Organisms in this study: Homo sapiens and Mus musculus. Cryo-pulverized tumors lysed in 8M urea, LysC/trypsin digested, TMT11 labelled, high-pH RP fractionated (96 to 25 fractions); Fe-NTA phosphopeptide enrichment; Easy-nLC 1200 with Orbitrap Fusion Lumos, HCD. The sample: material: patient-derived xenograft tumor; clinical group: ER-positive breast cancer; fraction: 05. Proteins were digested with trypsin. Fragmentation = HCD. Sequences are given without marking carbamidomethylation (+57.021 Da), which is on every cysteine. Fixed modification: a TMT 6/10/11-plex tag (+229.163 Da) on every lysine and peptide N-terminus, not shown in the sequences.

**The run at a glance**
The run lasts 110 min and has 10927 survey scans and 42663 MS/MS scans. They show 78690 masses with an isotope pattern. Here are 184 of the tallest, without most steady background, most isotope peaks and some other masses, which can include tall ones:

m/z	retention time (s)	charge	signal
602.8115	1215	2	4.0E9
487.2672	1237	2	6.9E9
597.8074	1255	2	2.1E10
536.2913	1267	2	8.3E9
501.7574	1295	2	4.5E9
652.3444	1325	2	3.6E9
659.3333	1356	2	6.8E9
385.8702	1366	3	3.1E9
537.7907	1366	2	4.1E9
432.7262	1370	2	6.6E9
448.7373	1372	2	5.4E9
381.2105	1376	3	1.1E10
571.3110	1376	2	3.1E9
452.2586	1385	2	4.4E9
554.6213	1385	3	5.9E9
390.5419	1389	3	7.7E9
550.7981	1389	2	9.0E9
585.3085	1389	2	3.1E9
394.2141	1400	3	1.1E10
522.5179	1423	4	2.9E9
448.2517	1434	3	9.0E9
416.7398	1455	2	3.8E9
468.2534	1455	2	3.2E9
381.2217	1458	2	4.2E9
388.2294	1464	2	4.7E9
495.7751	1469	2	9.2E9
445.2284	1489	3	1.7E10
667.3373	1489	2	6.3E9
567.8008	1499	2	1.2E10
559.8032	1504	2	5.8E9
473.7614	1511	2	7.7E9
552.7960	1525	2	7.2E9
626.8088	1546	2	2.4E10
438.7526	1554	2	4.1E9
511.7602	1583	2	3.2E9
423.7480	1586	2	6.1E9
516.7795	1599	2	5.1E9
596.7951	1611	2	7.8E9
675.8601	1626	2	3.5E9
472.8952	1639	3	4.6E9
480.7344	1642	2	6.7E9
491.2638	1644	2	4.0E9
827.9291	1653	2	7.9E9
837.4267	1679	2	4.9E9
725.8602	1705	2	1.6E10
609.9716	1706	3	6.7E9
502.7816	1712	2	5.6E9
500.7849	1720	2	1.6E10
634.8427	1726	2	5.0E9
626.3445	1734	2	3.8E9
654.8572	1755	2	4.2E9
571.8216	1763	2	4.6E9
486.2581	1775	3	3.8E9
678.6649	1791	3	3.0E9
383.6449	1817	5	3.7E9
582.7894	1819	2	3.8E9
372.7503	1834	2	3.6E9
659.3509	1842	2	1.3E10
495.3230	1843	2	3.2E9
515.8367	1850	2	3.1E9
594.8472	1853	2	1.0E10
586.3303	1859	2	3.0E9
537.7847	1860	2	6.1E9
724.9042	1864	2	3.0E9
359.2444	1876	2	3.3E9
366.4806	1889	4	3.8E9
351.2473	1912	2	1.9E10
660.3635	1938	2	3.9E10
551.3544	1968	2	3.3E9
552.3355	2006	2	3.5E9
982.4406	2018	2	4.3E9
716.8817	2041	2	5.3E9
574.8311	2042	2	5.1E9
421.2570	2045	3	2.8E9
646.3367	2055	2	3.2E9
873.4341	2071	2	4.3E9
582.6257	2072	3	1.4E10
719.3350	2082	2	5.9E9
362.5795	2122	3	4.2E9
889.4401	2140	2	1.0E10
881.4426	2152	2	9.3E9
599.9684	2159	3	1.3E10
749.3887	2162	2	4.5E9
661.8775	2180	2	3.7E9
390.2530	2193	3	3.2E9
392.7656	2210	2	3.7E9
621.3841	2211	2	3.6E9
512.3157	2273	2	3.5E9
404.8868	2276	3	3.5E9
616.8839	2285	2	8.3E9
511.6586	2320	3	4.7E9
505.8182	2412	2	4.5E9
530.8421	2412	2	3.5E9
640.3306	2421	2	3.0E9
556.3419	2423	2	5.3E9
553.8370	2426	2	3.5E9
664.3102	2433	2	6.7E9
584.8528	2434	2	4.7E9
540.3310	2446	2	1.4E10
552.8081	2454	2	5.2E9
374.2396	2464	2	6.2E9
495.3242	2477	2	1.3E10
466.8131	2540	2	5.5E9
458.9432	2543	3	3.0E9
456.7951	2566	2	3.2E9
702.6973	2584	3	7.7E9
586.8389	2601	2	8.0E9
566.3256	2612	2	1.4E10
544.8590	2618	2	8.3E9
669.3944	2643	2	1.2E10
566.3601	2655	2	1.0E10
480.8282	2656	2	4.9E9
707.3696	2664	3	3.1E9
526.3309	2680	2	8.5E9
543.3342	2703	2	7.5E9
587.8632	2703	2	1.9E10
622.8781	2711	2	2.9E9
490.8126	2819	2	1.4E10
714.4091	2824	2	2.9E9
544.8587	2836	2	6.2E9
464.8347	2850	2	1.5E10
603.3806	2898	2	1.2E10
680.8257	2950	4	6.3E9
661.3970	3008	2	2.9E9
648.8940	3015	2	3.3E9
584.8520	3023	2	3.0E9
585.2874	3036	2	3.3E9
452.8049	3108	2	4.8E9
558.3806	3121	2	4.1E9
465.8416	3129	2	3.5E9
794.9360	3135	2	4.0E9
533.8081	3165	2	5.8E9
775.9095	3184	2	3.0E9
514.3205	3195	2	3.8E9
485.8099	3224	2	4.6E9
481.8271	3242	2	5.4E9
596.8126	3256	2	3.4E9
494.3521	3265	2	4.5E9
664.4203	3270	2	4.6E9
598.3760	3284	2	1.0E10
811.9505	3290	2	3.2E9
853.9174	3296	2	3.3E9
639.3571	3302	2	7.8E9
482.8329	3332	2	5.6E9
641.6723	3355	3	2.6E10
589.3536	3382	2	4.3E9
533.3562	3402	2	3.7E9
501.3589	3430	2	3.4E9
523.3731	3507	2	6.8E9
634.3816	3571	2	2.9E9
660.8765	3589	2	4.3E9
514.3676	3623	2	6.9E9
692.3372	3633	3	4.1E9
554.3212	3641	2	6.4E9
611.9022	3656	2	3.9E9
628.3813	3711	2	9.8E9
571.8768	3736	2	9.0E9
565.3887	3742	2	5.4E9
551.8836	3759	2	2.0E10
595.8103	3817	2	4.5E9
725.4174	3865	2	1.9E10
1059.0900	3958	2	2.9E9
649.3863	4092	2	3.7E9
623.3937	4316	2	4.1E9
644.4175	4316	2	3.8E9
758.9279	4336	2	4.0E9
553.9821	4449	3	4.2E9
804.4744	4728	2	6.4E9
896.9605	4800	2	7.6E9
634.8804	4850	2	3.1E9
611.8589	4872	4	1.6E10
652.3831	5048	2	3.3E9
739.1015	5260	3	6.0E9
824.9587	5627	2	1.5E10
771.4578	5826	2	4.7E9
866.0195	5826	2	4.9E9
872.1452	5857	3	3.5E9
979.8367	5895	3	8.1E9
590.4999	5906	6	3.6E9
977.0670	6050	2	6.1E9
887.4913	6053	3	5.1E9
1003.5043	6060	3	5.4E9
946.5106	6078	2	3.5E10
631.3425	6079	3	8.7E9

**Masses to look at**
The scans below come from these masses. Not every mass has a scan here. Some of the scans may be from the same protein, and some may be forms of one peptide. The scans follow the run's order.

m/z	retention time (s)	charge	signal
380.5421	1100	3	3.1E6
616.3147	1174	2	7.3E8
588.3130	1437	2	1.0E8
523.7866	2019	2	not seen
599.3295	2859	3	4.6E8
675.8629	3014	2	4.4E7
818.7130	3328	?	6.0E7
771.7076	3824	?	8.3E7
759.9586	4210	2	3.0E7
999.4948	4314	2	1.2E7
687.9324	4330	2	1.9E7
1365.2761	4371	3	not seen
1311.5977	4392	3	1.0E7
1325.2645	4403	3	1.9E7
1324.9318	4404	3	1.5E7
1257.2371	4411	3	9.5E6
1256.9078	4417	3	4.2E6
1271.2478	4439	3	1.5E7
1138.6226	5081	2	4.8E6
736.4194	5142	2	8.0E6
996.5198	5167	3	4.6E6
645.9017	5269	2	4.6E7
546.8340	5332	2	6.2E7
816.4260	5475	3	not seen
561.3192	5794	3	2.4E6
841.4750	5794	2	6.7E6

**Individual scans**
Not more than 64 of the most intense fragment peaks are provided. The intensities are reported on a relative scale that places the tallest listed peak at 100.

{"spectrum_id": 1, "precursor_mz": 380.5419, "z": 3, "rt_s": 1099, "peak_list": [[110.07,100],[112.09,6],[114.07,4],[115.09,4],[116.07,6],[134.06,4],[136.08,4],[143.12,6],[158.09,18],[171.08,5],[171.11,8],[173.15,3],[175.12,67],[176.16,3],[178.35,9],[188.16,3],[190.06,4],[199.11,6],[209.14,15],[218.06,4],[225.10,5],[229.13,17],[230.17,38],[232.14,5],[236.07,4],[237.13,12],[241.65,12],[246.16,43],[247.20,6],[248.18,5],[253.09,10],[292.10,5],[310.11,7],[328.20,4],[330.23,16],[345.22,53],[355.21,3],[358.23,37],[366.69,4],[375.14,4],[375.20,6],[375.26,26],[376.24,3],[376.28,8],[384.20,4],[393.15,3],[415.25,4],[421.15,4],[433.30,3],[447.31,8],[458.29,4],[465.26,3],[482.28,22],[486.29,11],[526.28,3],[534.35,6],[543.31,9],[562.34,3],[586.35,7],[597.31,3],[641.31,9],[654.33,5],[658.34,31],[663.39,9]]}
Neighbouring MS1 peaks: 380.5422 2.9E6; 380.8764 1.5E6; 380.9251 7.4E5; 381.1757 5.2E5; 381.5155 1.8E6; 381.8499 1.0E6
Explained peaks: imm H 110.07, y(1) 175.12, y(3) 345.22, y(2) 246.16, intact tag 230.17, b(1) 358.23, b(4) 658.34, y(4) 482.28, y(1)-NH3 158.09, y(2)-NH3 229.13, a(1) 330.23, internal HV-CO 209.14, internal HV 237.13, y(4)++ 241.65, b(2) 486.29, internal DH 253.09, b(3) 543.31, b(4)-NH3 641.31, internal VA 171.11, internal GDH 310.11, internal VA-CO 143.12, imm R-NH3 112.09, internal DH-CO 225.10, y(6) 654.33, a(2) 458.29, y(3)-NH3 328.20, b(3)-NH3 526.28, y(5) 597.31, y(4)-NH3 465.26
Ranking:
  QQGDHVAR (99%)
From: Calcium-binding and coiled-coil domain-containing protein 1 (CALCOCO1, Q9P1Z2)

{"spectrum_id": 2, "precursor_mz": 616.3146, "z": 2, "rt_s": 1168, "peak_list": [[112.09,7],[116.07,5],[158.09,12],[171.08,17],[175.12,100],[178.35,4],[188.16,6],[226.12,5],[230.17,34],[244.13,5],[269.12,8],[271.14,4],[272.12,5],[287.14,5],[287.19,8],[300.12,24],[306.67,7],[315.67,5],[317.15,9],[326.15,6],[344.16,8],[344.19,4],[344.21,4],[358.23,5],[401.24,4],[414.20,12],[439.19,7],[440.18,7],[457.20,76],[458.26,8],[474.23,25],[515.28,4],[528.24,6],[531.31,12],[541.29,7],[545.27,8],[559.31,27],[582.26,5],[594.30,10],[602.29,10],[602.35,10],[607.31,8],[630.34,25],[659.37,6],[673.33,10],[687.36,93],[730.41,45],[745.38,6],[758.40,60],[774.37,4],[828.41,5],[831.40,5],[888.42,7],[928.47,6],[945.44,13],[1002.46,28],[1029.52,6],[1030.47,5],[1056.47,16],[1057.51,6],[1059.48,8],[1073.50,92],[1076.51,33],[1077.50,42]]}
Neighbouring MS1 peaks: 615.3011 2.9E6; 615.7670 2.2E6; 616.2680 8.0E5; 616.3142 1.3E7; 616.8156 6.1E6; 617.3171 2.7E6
Explained peaks: y(1) 175.12, b(7) 687.36, y(4)-NH3 457.20, b(8) 758.40, a(8) 730.41, intact tag 230.17, b(5) 559.31, y(4) 474.23, b(6) 630.34, internal P(+15.99)GE 300.12, internal P(+15.99)G 171.08, y(11) 945.44, y(1)-NH3 158.09, a(5) 531.31, y(7) 673.33, y(6) 602.29, a(6) 602.35, prec-H2O++ 607.31, y(3)-NH3 344.16, b(1) 287.19, y(5) 545.27, b(4) 458.26, b(5)-H2O 541.29, imm R-NH3 112.09, y(10) 888.42, b(11) 1057.51, a(7) 659.37, a(11) 1029.52, b(10) 928.47, y(5)-NH3 528.24, y(9) 831.40, y(2)-NH3 287.14, b(2) 344.21, b(3) 401.24, y(8) 774.37
Ranking:
  GGGGTAGAP(+15.99)GER (75%)
  none of these (25%)
From: Collagen alpha-3(VI) chain (Col6a3, E9PWQ3, Mus musculus), if the peptide is right

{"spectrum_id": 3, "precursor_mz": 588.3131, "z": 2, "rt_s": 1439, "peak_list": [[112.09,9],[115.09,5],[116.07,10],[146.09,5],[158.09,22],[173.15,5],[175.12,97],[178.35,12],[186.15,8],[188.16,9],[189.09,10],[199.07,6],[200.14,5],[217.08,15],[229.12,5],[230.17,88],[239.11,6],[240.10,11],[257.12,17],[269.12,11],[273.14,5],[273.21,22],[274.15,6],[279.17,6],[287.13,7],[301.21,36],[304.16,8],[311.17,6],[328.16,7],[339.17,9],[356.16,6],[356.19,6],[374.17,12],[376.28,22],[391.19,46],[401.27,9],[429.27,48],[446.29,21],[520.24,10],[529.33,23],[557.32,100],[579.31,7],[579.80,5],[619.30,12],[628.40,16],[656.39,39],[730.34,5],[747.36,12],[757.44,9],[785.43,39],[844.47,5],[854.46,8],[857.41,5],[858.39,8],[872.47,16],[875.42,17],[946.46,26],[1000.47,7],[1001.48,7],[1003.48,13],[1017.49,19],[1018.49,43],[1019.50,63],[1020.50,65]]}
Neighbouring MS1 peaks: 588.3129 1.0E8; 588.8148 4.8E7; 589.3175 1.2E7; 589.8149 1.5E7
Explained peaks: b(3) 557.32, y(1) 175.12, intact tag 230.17, b(2) 429.27, y(3) 391.19, b(4) 656.39, b(5) 785.43, b(1) 301.21, a(3) 529.33, y(1)-NH3 158.09, a(1) 273.21, y(7) 875.42, internal QQ 257.12, a(4) 628.40, b(6) 872.47, internal ES 217.08, y(5) 619.30, y(3)-NH3 374.17, y(6) 747.36, internal ES-CO 189.09, y(4) 520.24, a(5) 757.44, a(2) 401.27, imm R-NH3 112.09, y(7)-NH3 858.39, y(2) 304.16, b(6)-H2O 854.46, y(2)-NH3 287.13, prec-H2O++ 579.31, internal ES-H2O 199.07, internal QQV 356.19, y(7)-H2O 857.41, y(6)-NH3 730.34, a(6) 844.47, internal VE 229.12, prec-NH3++ 579.80
Ranking:
  AQQVESER (99%)
From: Protein CIP2A (CIP2A, Q8TCG1)

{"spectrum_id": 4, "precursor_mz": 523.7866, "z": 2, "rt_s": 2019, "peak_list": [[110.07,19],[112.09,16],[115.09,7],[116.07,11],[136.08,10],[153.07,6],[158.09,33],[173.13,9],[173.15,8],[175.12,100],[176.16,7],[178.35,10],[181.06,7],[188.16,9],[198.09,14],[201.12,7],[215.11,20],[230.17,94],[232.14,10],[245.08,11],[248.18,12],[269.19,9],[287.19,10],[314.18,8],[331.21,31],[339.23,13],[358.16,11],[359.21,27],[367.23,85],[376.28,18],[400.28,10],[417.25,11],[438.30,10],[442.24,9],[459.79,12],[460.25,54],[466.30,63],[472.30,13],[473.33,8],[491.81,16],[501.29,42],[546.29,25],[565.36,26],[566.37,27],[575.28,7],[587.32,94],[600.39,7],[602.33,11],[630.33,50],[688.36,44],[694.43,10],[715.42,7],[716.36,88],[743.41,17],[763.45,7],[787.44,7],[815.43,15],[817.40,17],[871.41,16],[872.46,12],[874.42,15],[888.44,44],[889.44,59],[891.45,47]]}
Explained peaks: y(1) 175.12, intact tag 230.17, b(3) 587.32, b(4) 716.36, y(4) 460.25, y(6) 688.36, y(1)-NH3 158.09, y(3) 331.21, b(1) 359.21, y(2)-NH3 215.11, imm R-NH3 112.09, b(5) 815.43, b(2) 472.30, b(6) 872.46, internal LDE 358.16, y(2) 232.14, y(4)-H2O 442.24, y(3)-NH3 314.18, y(5) 575.28, a(5) 787.44
Ranking:
  ELDEVGR (95%)
From: Centrosomal protein of 135 kDa (CEP135, Q66GS9)

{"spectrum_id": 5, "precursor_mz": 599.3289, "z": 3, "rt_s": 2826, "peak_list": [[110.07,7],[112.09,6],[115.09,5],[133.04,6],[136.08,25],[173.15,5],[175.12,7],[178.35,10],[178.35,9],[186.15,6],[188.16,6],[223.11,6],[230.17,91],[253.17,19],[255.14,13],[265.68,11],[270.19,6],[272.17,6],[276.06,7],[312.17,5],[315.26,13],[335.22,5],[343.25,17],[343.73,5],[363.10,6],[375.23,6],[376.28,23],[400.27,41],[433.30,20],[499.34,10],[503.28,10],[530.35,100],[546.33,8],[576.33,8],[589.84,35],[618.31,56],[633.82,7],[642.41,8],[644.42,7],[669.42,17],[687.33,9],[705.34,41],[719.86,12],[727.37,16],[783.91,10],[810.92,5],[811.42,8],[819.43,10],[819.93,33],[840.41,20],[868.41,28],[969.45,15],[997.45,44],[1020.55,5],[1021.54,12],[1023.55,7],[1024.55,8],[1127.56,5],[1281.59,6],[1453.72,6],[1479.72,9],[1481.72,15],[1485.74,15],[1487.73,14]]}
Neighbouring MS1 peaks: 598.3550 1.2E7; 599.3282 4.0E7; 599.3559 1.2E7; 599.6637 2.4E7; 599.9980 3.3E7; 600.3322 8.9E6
Explained peaks: y(3) 530.35, intact tag 230.17, b(3) 618.31, b(6) 997.45, b(4) 705.34, y(5)++ 400.27, y(8)++ 589.84, b(5) 868.41, imm Y 136.08, y(1) 376.28, y(2) 433.30, a(5) 840.41, b(1) 343.25, y(4)-NH3 669.42, y(10)++ 727.37, a(6) 969.45, a(1) 315.26, y(3)++ 265.68, b(2) 503.28, b(4)-H2O 687.33, y(7)++ 546.33, internal CD 276.06, b(8)++ 633.82, imm C(cam) 133.04, internal CDS 363.10, internal IR 270.19, imm R-NH3 112.09, y(10) 1453.72, y(4)-NH3++ 335.22, y(4)++ 343.73
Ranking:
  LCDSYEIRPGK (99%)
From: Heterogeneous nuclear ribonucleoprotein R (HNRNPR, O43390)

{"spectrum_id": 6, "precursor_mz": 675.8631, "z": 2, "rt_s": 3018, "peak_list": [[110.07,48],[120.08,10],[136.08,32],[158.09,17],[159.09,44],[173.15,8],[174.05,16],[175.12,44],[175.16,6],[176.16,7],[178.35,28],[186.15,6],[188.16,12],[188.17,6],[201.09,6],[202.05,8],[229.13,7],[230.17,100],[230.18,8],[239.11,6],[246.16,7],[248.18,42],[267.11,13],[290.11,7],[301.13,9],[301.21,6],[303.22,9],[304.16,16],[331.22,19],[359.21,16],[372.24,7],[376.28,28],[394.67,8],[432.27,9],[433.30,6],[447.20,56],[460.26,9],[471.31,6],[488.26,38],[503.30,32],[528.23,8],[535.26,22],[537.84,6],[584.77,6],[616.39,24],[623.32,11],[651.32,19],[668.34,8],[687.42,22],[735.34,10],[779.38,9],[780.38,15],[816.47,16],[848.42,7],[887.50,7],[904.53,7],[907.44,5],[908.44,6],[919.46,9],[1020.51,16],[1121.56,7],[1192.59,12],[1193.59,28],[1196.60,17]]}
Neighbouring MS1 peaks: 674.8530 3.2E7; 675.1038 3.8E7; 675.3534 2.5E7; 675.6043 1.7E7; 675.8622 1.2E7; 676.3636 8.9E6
Explained peaks: intact tag 230.17, imm H 110.07, b(3) 503.30, y(1) 376.28, b(1) 331.22, y(7) 1020.51, y(6) 919.46, b(2) 432.27, a(1) 303.22, y(5) 848.42
Ranking:
  TTAPS(+79.97)HAK (25%)
  ETQM(+15.99)IASIGR (5%)
  none of these (70%)
More than one sequence is compatible with the scan.
From: Serine/threonine-protein phosphatase 1 regulatory subunit 10 (PPP1R10, Q96QC0), if the peptide is right

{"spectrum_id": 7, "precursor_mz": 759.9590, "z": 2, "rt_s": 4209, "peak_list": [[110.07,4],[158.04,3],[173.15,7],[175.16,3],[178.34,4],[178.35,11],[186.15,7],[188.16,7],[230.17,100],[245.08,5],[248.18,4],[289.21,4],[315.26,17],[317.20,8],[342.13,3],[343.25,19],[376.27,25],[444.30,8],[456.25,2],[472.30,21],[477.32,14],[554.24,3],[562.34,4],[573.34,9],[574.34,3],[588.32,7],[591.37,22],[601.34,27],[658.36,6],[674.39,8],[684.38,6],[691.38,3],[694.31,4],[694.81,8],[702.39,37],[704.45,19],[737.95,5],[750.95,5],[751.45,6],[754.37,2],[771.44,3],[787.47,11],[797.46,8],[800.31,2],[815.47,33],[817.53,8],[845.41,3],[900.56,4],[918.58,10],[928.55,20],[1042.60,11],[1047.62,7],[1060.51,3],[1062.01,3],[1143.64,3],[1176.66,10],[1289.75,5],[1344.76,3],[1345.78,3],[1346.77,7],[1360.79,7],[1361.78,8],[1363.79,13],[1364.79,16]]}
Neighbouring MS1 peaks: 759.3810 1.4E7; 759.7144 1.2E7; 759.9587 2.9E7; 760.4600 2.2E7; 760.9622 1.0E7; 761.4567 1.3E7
Explained peaks: intact tag 230.17, b(4) 702.39, b(5) 815.47, b(3) 601.34, y(1) 376.27, y(3) 591.37, b(2) 472.30, b(6) 928.55, b(1) 343.25, y(4) 704.45, a(1) 315.26, y(2) 477.32, a(5) 787.47, b(7) 1042.60, y(8) 1176.66, y(6) 918.58, a(3) 573.34, a(4) 674.39, y(5) 817.53, b(5)-H2O 797.46, a(2) 444.30, y(7) 1047.62, b(4)-H2O 684.38, prec-NH3++ 751.45, prec-H2O++ 750.95, a(6) 900.56, y(3)-NH3 574.34, b(8) 1143.64
Ranking:
  LEETLLNTK (99%)
From: Ephrin type-B receptor 4 (EPHB4, P54760)

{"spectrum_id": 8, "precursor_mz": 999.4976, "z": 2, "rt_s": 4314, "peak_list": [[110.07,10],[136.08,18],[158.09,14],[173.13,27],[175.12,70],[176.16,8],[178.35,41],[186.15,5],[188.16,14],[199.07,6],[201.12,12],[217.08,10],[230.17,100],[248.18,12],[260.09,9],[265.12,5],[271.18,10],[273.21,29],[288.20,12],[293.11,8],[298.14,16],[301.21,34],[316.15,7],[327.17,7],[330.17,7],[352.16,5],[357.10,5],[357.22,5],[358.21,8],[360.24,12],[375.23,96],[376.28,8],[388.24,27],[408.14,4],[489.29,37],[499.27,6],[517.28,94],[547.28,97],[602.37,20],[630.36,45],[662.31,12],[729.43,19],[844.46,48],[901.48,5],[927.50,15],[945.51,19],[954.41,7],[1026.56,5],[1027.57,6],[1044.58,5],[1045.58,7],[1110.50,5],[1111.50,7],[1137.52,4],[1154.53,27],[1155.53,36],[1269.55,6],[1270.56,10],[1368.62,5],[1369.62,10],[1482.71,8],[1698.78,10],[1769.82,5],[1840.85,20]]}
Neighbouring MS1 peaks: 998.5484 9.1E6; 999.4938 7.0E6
Explained peaks: intact tag 230.17, y(5) 547.28, y(3) 375.23, b(3) 517.28, y(1) 175.12, b(6) 844.46, b(4) 630.36, a(3) 489.29, y(10) isotope 1155.53, b(1) 301.21, a(1) 273.21, internal TV-CO 173.13, y(10) 1154.53, b(2) 388.24, a(4) 602.37, b(7) 945.51, b(5) 729.43, imm Y 136.08, internal VDT-H2O 298.14, b(7)-H2O 927.50, y(1)-NH3 158.09, a(2) 360.24, y(6) 662.31, y(2) 288.20, internal TV 201.12, internal SE 217.08, y(2)-NH3 271.18, internal GDS 260.09, internal YE 293.11, y(3)-NH3 358.21, internal VDT 316.15, y(8) 954.41, internal SEI 330.17, b(3)-H2O 499.27, y(11) 1269.55, b(8)-H2O isotope 1027.57, internal SE-H2O 199.07, y(3)-H2O 357.22, b(8)-H2O 1026.56, internal YE-CO 265.12, b(8) 1044.58, y(12) 1368.62, internal YED 408.14
Ranking:
  ASEIVDTVYEDGDSIR (99%)
From: Collagen alpha-3(VI) chain (Col6a3, E9PWQ3, Mus musculus)

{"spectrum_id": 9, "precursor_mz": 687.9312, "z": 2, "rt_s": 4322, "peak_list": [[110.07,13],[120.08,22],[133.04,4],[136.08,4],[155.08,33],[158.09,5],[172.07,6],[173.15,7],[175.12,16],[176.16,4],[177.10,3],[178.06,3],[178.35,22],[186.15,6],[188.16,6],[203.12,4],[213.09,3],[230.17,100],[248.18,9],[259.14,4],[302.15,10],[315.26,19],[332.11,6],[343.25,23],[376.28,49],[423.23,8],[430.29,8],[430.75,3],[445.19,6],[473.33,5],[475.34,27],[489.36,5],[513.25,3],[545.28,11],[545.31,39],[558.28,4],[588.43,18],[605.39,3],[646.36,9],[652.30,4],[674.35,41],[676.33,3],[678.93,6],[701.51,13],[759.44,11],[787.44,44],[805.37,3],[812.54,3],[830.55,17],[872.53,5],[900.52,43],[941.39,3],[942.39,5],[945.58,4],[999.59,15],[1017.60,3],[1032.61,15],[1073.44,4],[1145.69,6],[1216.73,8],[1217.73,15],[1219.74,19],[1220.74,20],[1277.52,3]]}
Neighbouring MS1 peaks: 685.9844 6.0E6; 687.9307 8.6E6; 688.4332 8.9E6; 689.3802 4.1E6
Explained peaks: intact tag 230.17, y(1) 376.28, b(5) 787.44, b(6) 900.52, b(4) 674.35, b(3) 545.31, y(2) 475.34, b(1) 343.25, a(1) 315.26, y(3) 588.43, y(5) 830.55, y(7) 1032.61, b(7) 999.59, y(4) 701.51, a(5) 759.44, a(4) 646.36, b(2) 430.29, internal SDEL 445.19, internal SDE 332.11, prec-H2O++ 678.93, a(6) 872.53, y(6) 945.58, y(5)-H2O 812.54
Ranking:
  LSDELLVK (99%)
From: Centrosomal protein of 135 kDa (CEP135, Q66GS9)

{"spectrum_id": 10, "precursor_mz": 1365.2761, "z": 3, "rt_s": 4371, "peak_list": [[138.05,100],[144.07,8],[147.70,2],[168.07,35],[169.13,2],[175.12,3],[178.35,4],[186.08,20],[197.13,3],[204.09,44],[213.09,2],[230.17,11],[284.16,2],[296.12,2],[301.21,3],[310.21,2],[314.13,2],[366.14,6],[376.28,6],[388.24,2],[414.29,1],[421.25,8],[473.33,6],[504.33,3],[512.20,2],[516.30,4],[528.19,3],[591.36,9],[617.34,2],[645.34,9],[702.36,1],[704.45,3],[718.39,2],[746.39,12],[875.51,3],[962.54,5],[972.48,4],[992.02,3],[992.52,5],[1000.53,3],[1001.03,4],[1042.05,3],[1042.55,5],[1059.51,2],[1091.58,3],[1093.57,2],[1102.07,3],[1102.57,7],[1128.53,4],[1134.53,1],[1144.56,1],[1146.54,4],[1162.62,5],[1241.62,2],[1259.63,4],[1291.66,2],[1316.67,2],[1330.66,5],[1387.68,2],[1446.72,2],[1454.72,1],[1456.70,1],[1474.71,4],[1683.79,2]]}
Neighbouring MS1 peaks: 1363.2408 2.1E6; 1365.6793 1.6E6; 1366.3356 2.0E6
Explained peaks: ox HexNAc fragment 138.05, ox HexNAc 204.09, ox HexNAc-2H2O 168.07, ox HexNAc-H2O 186.08, intact tag 230.17, ox HexNAc fragment 144.07, y(3) 421.25, Y1++ isotope 1102.57, ox HexHexNAc 366.14, Y0++ isotope 1001.03, b(1) 301.21, Y1++ 1102.07, y(1) 175.12, Y0++ 1000.53, ox Hex2HexNAc 528.19, y(6)-H2O 718.39, ox HexHexNAcFuc 512.20, b(2) 414.29, y(14)-H2O 1454.72, y(10) 1144.56
Ranking:
  ALN(+2092.75)GSALYTGSSLDFVR picked at isotope +1 (90%)
From: Collagen alpha-3(VI) chain (Col6a3, E9PWQ3, Mus musculus)

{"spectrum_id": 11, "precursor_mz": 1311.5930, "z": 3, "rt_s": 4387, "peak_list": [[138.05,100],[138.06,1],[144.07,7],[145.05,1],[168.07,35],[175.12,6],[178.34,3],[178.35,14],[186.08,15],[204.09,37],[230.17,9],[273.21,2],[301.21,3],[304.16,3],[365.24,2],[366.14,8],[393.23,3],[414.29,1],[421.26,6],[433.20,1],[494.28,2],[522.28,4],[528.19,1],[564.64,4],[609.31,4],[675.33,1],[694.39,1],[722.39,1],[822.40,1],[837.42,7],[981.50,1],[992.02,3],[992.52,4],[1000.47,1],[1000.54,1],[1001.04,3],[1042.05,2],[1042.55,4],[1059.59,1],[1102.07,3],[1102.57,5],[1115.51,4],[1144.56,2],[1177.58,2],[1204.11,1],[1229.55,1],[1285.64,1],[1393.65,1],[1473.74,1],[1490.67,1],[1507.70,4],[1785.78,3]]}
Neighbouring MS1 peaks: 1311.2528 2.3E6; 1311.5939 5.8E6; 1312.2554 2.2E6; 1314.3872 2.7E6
Explained peaks: ox HexNAc fragment 138.05, ox HexNAc 204.09, ox HexNAc-2H2O 168.07, ox HexNAc-H2O 186.08, intact tag 230.17, ox HexHexNAc 366.14, ox HexNAc fragment 144.07, y(1) 175.12, y(3) 421.26, Y1++ isotope 1102.57, b(1) 301.21, Y0++ isotope 1001.04, Y1++ 1102.07, a(1) 273.21, y(10) 1144.56, b(2) 414.29, ox Hex2HexNAc 528.19, y(9) 981.50, Y0++ 1000.54
Ranking:
  ALNGSALYTGSSLDFVR, glycosylated (about 1931 Da of glycan, composition uncertain), taking the precursor as the M+2 isotope peak (90%)
From: Collagen alpha-3(VI) chain (Col6a3, E9PWQ3, Mus musculus)

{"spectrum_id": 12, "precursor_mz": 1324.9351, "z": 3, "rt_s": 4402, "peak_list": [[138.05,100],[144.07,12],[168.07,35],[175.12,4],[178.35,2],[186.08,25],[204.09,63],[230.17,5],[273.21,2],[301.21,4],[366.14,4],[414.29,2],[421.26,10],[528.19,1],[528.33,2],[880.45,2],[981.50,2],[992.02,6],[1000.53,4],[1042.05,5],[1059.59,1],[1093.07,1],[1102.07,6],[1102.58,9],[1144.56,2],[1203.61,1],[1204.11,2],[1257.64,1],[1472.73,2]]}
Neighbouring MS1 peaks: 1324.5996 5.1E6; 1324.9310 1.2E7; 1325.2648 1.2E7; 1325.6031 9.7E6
Explained peaks: ox HexNAc fragment 138.05, ox HexNAc 204.09, ox HexNAc-2H2O 168.07, ox HexNAc-H2O 186.08, ox HexNAc fragment 144.07, y(3) 421.26, Y1++ isotope 1102.58, Y1++ 1102.07, intact tag 230.17, ox HexHexNAc 366.14, y(1) 175.12, b(1) 301.21, Y0++ 1000.53, Y2++ isotope 1204.11, y(9) 981.50, y(10) 1144.56, a(1) 273.21, y(14) 1472.73, b(2) 414.29, y(8) 880.45, b(3) 528.33, Y2++ 1203.61, ox Hex2HexNAc 528.19, y(11) 1257.64
Ranking:
  ALNGSALYTGSSLDFVR carrying about 1972 Da of N-glycan of unsettled composition, taking the precursor as the M+1 isotope peak (90%)
From: Collagen alpha-3(VI) chain (Col6a3, E9PWQ3, Mus musculus)

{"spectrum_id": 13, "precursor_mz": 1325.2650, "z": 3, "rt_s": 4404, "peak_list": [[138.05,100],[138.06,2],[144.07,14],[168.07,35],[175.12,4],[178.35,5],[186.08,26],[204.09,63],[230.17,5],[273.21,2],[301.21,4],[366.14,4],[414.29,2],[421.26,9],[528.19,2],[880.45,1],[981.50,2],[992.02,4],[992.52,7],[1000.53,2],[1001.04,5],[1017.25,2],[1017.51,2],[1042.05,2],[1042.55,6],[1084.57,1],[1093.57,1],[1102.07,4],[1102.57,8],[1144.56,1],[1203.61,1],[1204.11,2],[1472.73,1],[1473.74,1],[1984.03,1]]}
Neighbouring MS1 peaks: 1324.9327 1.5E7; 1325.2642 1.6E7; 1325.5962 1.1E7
Explained peaks: ox HexNAc fragment 138.05, ox HexNAc 204.09, ox HexNAc-2H2O 168.07, ox HexNAc-H2O 186.08, ox HexNAc fragment 144.07, y(3) 421.26, Y1++ isotope 1102.57, intact tag 230.17, Y0++ isotope 1001.04, y(1) 175.12, ox HexHexNAc 366.14, Y1++ 1102.07, b(1) 301.21, Y2++ isotope 1204.11, b(2) 414.29, Y0++ 1000.53, y(9) 981.50, ox Hex2HexNAc 528.19, a(1) 273.21, y(10) 1144.56, y(14) isotope 1473.74, y(14) 1472.73, y(8) 880.45, Y2++ 1203.61
Ranking:
  ALNGSALYTGSSLDFVR carrying about 1972 Da of N-glycan of unsettled composition, taking the precursor as the M+2 isotope peak (90%)
From: Collagen alpha-3(VI) chain (Col6a3, E9PWQ3, Mus musculus)

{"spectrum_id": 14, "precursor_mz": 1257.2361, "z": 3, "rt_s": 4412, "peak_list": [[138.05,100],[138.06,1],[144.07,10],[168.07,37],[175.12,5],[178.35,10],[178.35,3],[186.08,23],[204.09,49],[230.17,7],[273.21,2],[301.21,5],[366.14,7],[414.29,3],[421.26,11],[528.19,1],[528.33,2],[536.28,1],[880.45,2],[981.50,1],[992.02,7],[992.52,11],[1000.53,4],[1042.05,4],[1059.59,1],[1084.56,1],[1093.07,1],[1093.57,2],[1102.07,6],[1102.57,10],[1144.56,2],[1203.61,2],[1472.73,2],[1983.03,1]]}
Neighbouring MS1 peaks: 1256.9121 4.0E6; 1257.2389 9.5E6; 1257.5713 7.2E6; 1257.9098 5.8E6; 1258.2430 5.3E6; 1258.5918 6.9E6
Explained peaks: ox HexNAc fragment 138.05, ox HexNAc 204.09, ox HexNAc-2H2O 168.07, ox HexNAc-H2O 186.08, y(3) 421.26, Y1++ isotope 1102.57, ox HexNAc fragment 144.07, intact tag 230.17, ox HexHexNAc 366.14, Y1++ 1102.07, y(1) 175.12, b(1) 301.21, Y0++ 1000.53, b(2) 414.29, a(1) 273.21, y(10) 1144.56, y(8) 880.45, b(3) 528.33, Y2++ 1203.61, y(14) 1472.73, y(9) 981.50, ox Hex2HexNAc 528.19, y(4) 536.28
Ranking:
  ALNGSALYTGSSLDFVR with an N-glycan of about 1769 Da, composition not settled, taking the precursor as the M+1 isotope peak (90%)
From: Collagen alpha-3(VI) chain (Col6a3, E9PWQ3, Mus musculus)

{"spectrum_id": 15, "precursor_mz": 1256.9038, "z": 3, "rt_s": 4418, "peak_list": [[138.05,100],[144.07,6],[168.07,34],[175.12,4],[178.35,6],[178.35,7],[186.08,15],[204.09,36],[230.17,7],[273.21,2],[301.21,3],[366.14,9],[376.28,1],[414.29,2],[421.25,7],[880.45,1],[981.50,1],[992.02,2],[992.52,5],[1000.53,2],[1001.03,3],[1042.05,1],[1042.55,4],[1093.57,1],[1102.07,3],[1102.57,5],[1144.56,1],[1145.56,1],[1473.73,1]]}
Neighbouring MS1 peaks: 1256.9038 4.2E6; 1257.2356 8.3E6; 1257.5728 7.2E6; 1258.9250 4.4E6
Explained peaks: ox HexNAc fragment 138.05, ox HexNAc 204.09, ox HexNAc-2H2O 168.07, ox HexNAc-H2O 186.08, ox HexHexNAc 366.14, intact tag 230.17, y(3) 421.25, ox HexNAc fragment 144.07, Y1++ isotope 1102.57, y(1) 175.12, Y0++ isotope 1001.03, Y1++ 1102.07, b(1) 301.21, a(1) 273.21, Y0++ 1000.53, b(2) 414.29, y(9) 981.50, y(8) 880.45, y(10) isotope 1145.56, y(10) 1144.56
Ranking:
  ALNGSALYTGSSLDFVR with an N-glycan of about 1769 Da, composition not settled (90%)
From: Collagen alpha-3(VI) chain (Col6a3, E9PWQ3, Mus musculus)

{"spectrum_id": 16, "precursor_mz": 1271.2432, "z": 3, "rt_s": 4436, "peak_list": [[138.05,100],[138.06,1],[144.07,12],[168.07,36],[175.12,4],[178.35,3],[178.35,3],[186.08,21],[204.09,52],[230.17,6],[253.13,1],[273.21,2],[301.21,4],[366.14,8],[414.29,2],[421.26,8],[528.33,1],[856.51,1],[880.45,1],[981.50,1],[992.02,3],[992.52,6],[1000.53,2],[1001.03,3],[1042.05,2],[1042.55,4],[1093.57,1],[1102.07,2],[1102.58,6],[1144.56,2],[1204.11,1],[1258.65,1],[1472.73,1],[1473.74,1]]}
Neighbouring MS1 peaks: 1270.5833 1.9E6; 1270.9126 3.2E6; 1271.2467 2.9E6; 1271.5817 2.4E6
Explained peaks: ox HexNAc fragment 138.05, ox HexNAc 204.09, ox HexNAc-2H2O 168.07, ox HexNAc-H2O 186.08, ox HexNAc fragment 144.07, y(3) 421.26, ox HexHexNAc 366.14, intact tag 230.17, Y1++ isotope 1102.58, y(1) 175.12, b(1) 301.21, Y0++ isotope 1001.03, a(1) 273.21, Y1++ 1102.07, Y0++ 1000.53, y(10) 1144.56, b(2) 414.29, y(14) isotope 1473.74, y(8) 880.45, y(9) 981.50, b(3) 528.33, b(7) 856.51, y(14) 1472.73
Ranking:
  ALNGSALYTGSSLDFVR plus an N-glycan near 1810 Da; its composition is open, taking the precursor as the M+2 isotope peak (90%)
From: Collagen alpha-3(VI) chain (Col6a3, E9PWQ3, Mus musculus)

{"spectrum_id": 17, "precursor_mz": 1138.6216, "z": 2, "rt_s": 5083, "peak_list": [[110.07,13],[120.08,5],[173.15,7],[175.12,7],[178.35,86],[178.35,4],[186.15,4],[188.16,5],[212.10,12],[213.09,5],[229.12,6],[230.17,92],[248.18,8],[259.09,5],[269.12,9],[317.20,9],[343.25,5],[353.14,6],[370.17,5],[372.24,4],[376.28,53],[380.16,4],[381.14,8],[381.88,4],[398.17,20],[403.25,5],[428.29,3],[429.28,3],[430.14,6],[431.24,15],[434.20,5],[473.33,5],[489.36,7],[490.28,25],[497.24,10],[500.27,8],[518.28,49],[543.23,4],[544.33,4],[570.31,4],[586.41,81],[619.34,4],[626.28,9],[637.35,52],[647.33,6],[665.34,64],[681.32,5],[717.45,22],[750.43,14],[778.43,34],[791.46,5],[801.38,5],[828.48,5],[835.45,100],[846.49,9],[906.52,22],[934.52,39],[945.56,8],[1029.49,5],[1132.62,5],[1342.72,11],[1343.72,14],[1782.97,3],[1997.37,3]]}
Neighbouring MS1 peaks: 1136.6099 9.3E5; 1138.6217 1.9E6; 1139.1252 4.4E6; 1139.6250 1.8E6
Explained peaks: b(6) 835.45, intact tag 230.17, y(3) 586.41, b(4) 665.34, y(1) 376.28, a(4) 637.35, b(3) 518.28, b(7) 934.52, b(5) 778.43, a(3) 490.28, y(4) 717.45, a(7) 906.52, internal PNGE 398.17, b(2) 431.24, a(5) 750.43, y(10) isotope 1343.72, internal PN 212.10, y(10) 1342.72, internal PNGEV 497.24, b(1) 317.20, y(5) 846.49, internal PNG 269.12, internal PNGEVE 626.28, y(6) 945.56, b(3)-H2O 500.27, y(2) 489.36, internal EV 229.12, b(4)-H2O 647.33, imm F 120.08, y(5)-H2O 828.48, a(2) 403.25
Ranking:
  SNSFIGVPNGEVEMPLK (99%)
From: Tudor domain-containing protein 3 (TDRD3, Q9H7E2)

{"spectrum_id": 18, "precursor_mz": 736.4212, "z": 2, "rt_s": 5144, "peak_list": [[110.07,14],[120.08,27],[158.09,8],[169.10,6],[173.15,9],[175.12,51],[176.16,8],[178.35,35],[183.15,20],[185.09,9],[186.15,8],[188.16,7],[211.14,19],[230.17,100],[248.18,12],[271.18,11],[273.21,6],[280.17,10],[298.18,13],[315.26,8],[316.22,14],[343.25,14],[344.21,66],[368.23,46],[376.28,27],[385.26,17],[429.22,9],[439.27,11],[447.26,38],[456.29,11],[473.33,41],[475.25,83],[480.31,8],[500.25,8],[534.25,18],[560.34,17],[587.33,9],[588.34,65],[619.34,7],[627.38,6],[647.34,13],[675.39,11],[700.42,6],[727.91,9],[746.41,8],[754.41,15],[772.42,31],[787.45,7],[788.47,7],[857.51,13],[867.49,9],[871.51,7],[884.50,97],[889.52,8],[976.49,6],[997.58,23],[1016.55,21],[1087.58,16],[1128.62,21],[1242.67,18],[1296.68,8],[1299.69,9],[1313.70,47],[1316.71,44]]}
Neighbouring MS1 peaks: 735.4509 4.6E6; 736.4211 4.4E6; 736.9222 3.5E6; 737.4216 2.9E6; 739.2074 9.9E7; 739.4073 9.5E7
Explained peaks: intact tag 230.17, y(8) 884.50, b(2) 475.25, b(1) 344.21, b(3) 588.34, y(1) 175.12, y(3)-NH3 368.23, a(2) 447.26, b(5) 772.42, y(9) 997.58, b(7) 1016.55, y(10) 1128.62, internal LP-CO 183.15, internal LP 211.14, y(3) 385.26, a(3) 560.34, b(8) 1087.58, b(5)-H2O 754.41, a(1) 316.22, internal LPS 298.18, y(2)-NH3 271.18, y(4) 456.29, y(4)-NH3 439.27, internal LPS-H2O 280.17, internal PS 185.09, y(5) 587.33, internal MLPS 429.22, prec-NH3++ 727.91, y(1)-NH3 158.09, internal PSLMA 500.25, y(7) 787.45, y(6) 700.42, internal AP 169.10
Ranking:
  NMLPSLMAPLR (99%)
From: Collagen alpha-3(VI) chain (Col6a3, E9PWQ3, Mus musculus)

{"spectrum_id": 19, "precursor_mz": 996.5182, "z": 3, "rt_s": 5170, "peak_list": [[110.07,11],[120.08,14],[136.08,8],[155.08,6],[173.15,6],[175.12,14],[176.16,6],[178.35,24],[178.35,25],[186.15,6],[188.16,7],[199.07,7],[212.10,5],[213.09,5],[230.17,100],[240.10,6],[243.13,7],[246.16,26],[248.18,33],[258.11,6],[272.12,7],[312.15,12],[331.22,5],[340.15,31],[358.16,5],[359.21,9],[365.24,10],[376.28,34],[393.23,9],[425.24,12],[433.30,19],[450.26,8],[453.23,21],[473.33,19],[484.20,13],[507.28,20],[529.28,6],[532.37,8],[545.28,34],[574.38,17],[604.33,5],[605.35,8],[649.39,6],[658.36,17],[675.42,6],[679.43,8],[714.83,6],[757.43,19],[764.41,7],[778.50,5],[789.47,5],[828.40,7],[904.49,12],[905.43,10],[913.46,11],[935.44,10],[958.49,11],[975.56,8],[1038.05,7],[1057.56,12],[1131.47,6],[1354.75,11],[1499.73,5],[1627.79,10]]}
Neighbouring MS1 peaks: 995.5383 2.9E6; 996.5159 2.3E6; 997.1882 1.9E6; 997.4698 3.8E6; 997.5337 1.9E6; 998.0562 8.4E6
Explained peaks: nothing assigned
Ranking: no peptide assigned

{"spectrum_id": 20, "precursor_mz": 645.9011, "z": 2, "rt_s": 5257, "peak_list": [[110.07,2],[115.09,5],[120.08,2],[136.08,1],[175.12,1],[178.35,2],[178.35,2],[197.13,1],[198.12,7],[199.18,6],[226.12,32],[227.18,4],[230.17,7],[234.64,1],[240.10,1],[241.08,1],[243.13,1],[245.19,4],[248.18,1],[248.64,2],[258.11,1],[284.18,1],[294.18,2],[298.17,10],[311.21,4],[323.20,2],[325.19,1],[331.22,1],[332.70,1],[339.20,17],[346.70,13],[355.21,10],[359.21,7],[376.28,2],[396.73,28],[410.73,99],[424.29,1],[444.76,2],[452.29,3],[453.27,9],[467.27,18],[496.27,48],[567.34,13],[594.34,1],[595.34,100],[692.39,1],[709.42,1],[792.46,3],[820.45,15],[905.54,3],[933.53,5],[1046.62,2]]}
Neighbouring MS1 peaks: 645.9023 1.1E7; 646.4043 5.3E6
Explained peaks: b(3) 595.34, b(5)++ 410.73, b(2) 496.27, internal PQ 226.12, b(6)++ 467.27, internal PQL 339.20, b(5) 820.45, b(4)++ 346.70, a(3) 567.34, internal PQ-CO 198.12, b(1) 359.21, intact tag 230.17, b(6) 933.53, y(2) 245.19, y(2)-H2O 227.18, a(5) 792.46, internal PQLL 452.29, a(6) 905.54, imm H 110.07, b(7) 1046.62, internal VP 197.13, a(1) 331.22, b(4) 692.39, internal VPQ 325.19
Ranking:
  EHVPQLLLL (99%)
From: Collagen alpha-3(VI) chain (Col6a3, E9PWQ3, Mus musculus)

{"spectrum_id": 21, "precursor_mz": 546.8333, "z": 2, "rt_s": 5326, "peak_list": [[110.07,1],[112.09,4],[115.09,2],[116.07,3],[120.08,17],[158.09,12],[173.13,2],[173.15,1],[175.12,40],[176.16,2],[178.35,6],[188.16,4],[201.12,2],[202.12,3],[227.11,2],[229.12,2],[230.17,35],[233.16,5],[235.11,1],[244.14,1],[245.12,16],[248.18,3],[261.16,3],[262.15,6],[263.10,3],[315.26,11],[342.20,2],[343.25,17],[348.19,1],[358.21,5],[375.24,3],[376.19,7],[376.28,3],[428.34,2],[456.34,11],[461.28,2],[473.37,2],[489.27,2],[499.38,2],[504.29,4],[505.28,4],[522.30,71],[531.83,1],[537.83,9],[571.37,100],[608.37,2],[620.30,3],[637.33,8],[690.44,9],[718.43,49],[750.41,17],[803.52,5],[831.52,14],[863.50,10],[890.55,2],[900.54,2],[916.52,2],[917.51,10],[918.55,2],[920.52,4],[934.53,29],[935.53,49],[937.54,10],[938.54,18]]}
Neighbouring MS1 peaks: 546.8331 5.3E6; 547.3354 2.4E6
Explained peaks: b(3) 571.37, y(4) 522.30, b(4) 718.43, y(1) 175.12, intact tag 230.17, b(1) 343.25, imm F 120.08, y(6) 750.41, y(2)-NH3 245.12, b(5) 831.52, y(1)-NH3 158.09, a(1) 315.26, b(2) 456.34, a(4) 690.44, prec-H2O++ 537.83, y(5) 637.33, internal LDF 376.19, y(2) 262.15, a(5) 803.52, y(3)-NH3 358.21, internal FL-CO 233.16, y(4)-H2O 504.29, y(4)-NH3 505.28, imm R-NH3 112.09, y(3) 375.24, internal DF 263.10, internal FL 261.16, y(5)-NH3 620.30, internal LS 201.12, b(6) 918.55, internal LD 229.12, a(6) 890.55, a(2) 428.34, internal LS-CO 173.13, internal LDFL 489.27, b(6)-H2O 900.54, internal FLS 348.19, internal DF-CO 235.11, y(2)-H2O 244.14
Ranking:
  LLDFLSR (99%)
From: Collagen alpha-3(VI) chain (Col6a3, E9PWQ3, Mus musculus) (or a close relative)

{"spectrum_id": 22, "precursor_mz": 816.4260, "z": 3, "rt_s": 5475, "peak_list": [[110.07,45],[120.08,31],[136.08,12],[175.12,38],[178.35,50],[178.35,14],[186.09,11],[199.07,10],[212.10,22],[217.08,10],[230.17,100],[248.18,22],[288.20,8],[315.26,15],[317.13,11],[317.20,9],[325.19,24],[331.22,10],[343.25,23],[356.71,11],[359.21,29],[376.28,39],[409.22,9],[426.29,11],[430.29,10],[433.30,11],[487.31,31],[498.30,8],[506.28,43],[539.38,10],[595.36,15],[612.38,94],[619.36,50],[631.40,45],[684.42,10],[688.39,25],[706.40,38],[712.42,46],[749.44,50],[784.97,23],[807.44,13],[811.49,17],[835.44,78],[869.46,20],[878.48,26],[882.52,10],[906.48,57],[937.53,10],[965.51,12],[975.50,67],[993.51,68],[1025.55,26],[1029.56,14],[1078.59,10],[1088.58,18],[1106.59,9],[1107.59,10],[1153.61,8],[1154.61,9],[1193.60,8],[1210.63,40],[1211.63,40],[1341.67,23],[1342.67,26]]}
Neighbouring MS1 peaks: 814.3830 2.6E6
Explained peaks: intact tag 230.17, y(5) 612.38, b(5) 835.44, b(7) 993.51, b(7)-H2O 975.50, b(6) 906.48, b(3) 619.36, y(6) 749.44, imm H 110.07, b(2) 506.28, y(10) isotope 1211.63, y(10) 1210.63, b(4) 706.40, y(1) 175.12, imm F 120.08, b(1) 359.21, y(7) 878.48, y(8) 1025.55, y(11) isotope 1342.67, b(4)-H2O 688.39, internal PNI 325.19, y(11) 1341.67, internal PN 212.10, b(8)-H2O 1088.58, y(5)-NH3 595.36, a(5) 807.44, a(7) 965.51, internal GQ 186.09, internal MGQ 317.13, internal SE-H2O 199.07, internal SE 217.08, a(1) 331.22, b(8) isotope 1107.59, y(9) isotope 1154.61, b(8) 1106.59, y(4)-NH3 498.30, y(9) 1153.61, y(10)-NH3 1193.60, y(2) 288.20
Ranking:
  EFLSEASIMGQFEHPNIIR (99%)
From: Ephrin type-B receptor 4 (EPHB4, P54760)

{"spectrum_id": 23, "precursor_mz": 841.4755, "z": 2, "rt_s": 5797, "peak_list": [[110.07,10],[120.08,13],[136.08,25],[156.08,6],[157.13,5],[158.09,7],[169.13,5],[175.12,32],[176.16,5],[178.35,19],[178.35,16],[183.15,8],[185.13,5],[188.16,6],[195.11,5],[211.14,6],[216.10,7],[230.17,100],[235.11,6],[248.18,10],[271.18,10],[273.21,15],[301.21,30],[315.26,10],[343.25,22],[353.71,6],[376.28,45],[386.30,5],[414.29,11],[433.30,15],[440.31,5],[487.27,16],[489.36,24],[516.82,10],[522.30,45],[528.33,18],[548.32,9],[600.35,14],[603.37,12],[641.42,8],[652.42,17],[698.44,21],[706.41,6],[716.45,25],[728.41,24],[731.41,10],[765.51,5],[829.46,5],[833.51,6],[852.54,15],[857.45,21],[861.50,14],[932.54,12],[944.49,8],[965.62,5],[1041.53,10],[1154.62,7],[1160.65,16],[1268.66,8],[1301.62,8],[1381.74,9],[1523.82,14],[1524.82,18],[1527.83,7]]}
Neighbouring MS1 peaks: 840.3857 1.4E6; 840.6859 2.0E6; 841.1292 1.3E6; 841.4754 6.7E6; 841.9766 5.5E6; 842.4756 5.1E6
Explained peaks: intact tag 230.17, y(4) 522.30, y(1) 175.12, b(1) 301.21, imm Y 136.08, b(5) 698.44, b(3) 528.33, b(9) 1160.65, a(1) 273.21, b(6) 861.50, b(7) 932.54, b(2) 414.29, y(9) 1041.53, y(2)-NH3 271.18, y(12) 1381.74, y(11) 1268.66, b(4) 641.42, y(10) 1154.62, y(1)-NH3 158.09, a(6) 833.51, a(2) 386.30
Ranking:
  ALNLGYALDYALR (99%)
From: Collagen alpha-3(VI) chain (Col6a3, E9PWQ3, Mus musculus)

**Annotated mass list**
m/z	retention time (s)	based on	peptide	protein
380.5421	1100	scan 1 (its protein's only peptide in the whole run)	QQGDHVAR	CALCOCO1 (rests on one peptide)
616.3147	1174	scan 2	GGGGTAGAP(+15.99)GER (uncertain)	Col6a3, if the peptide is right
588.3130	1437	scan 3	AQQVESER	CIP2A
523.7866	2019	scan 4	ELDEVGR	CEP135
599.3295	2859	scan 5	LCDSYEIRPGK	HNRNPR
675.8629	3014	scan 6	TTAPS(+79.97)HAK (only a guess)	PPP1R10, if the peptide is right
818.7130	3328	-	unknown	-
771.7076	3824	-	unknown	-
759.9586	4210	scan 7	LEETLLNTK	EPHB4
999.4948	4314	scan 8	ASEIVDTVYEDGDSIR	Col6a3
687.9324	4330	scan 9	LSDELLVK	CEP135
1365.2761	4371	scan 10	ALN(+2092.75)GSALYTGSSLDFVR picked at isotope +1	Col6a3
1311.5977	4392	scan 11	ALNGSALYTGSSLDFVR, glycosylated (about 1931 Da of glycan, composition uncertain), taking the precursor as the M+2 isotope peak	Col6a3
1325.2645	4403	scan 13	ALNGSALYTGSSLDFVR plus an N-glycan near 1972 Da; its composition is open, taking the precursor as the M+2 isotope peak	Col6a3
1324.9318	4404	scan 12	ALNGSALYTGSSLDFVR plus an N-glycan near 1972 Da; its composition is open, taking the precursor as the M+1 isotope peak	Col6a3
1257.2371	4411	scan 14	ALNGSALYTGSSLDFVR carrying about 1769 Da of N-glycan of unsettled composition, taking the precursor as the M+1 isotope peak	Col6a3
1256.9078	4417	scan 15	ALNGSALYTGSSLDFVR carrying about 1769 Da of N-glycan of unsettled composition	Col6a3
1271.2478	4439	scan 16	ALNGSALYTGSSLDFVR, glycosylated (about 1810 Da of glycan, composition uncertain), taking the precursor as the M+2 isotope peak	Col6a3
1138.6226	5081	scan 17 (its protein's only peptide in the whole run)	SNSFIGVPNGEVEMPLK	TDRD3 (rests on one peptide)
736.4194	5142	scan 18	NMLPSLMAPLR	Col6a3
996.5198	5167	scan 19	unknown	-
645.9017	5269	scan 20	EHVPQLLLL	Col6a3
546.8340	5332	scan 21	LLDFLSR	Col6a3 (or a close relative)
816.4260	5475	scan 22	EFLSEASIMGQFEHPNIIR	EPHB4
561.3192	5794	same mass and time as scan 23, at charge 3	ALNLGYALDYALR	Col6a3
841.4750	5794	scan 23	ALNLGYALDYALR	Col6a3

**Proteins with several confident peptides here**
- Scans 4 and 9: 2 peptides of Centrosomal protein of 135 kDa (CEP135, Q66GS9). These scans cover residues 382-389 and 805-811 of its 1140 residues.
- Scans 7 and 22: 2 peptides of Ephrin type-B receptor 4 (EPHB4, P54760). These scans cover residues 16-24 and 660-678 of its 987 residues.
- Scans 8, 10, 11, 12, 13, 14, 15, 16, 18, 20, 21 and 23: 6 peptides of Collagen alpha-3(VI) chain (Col6a3, E9PWQ3, Mus musculus). These scans cover residues 516-532, 614-624, 740-748, 912-924, 1659-1674 and 2695-2701 of its 3284 residues. 1 of the peptides could also come from a close relative. Scan 2 may belong here too.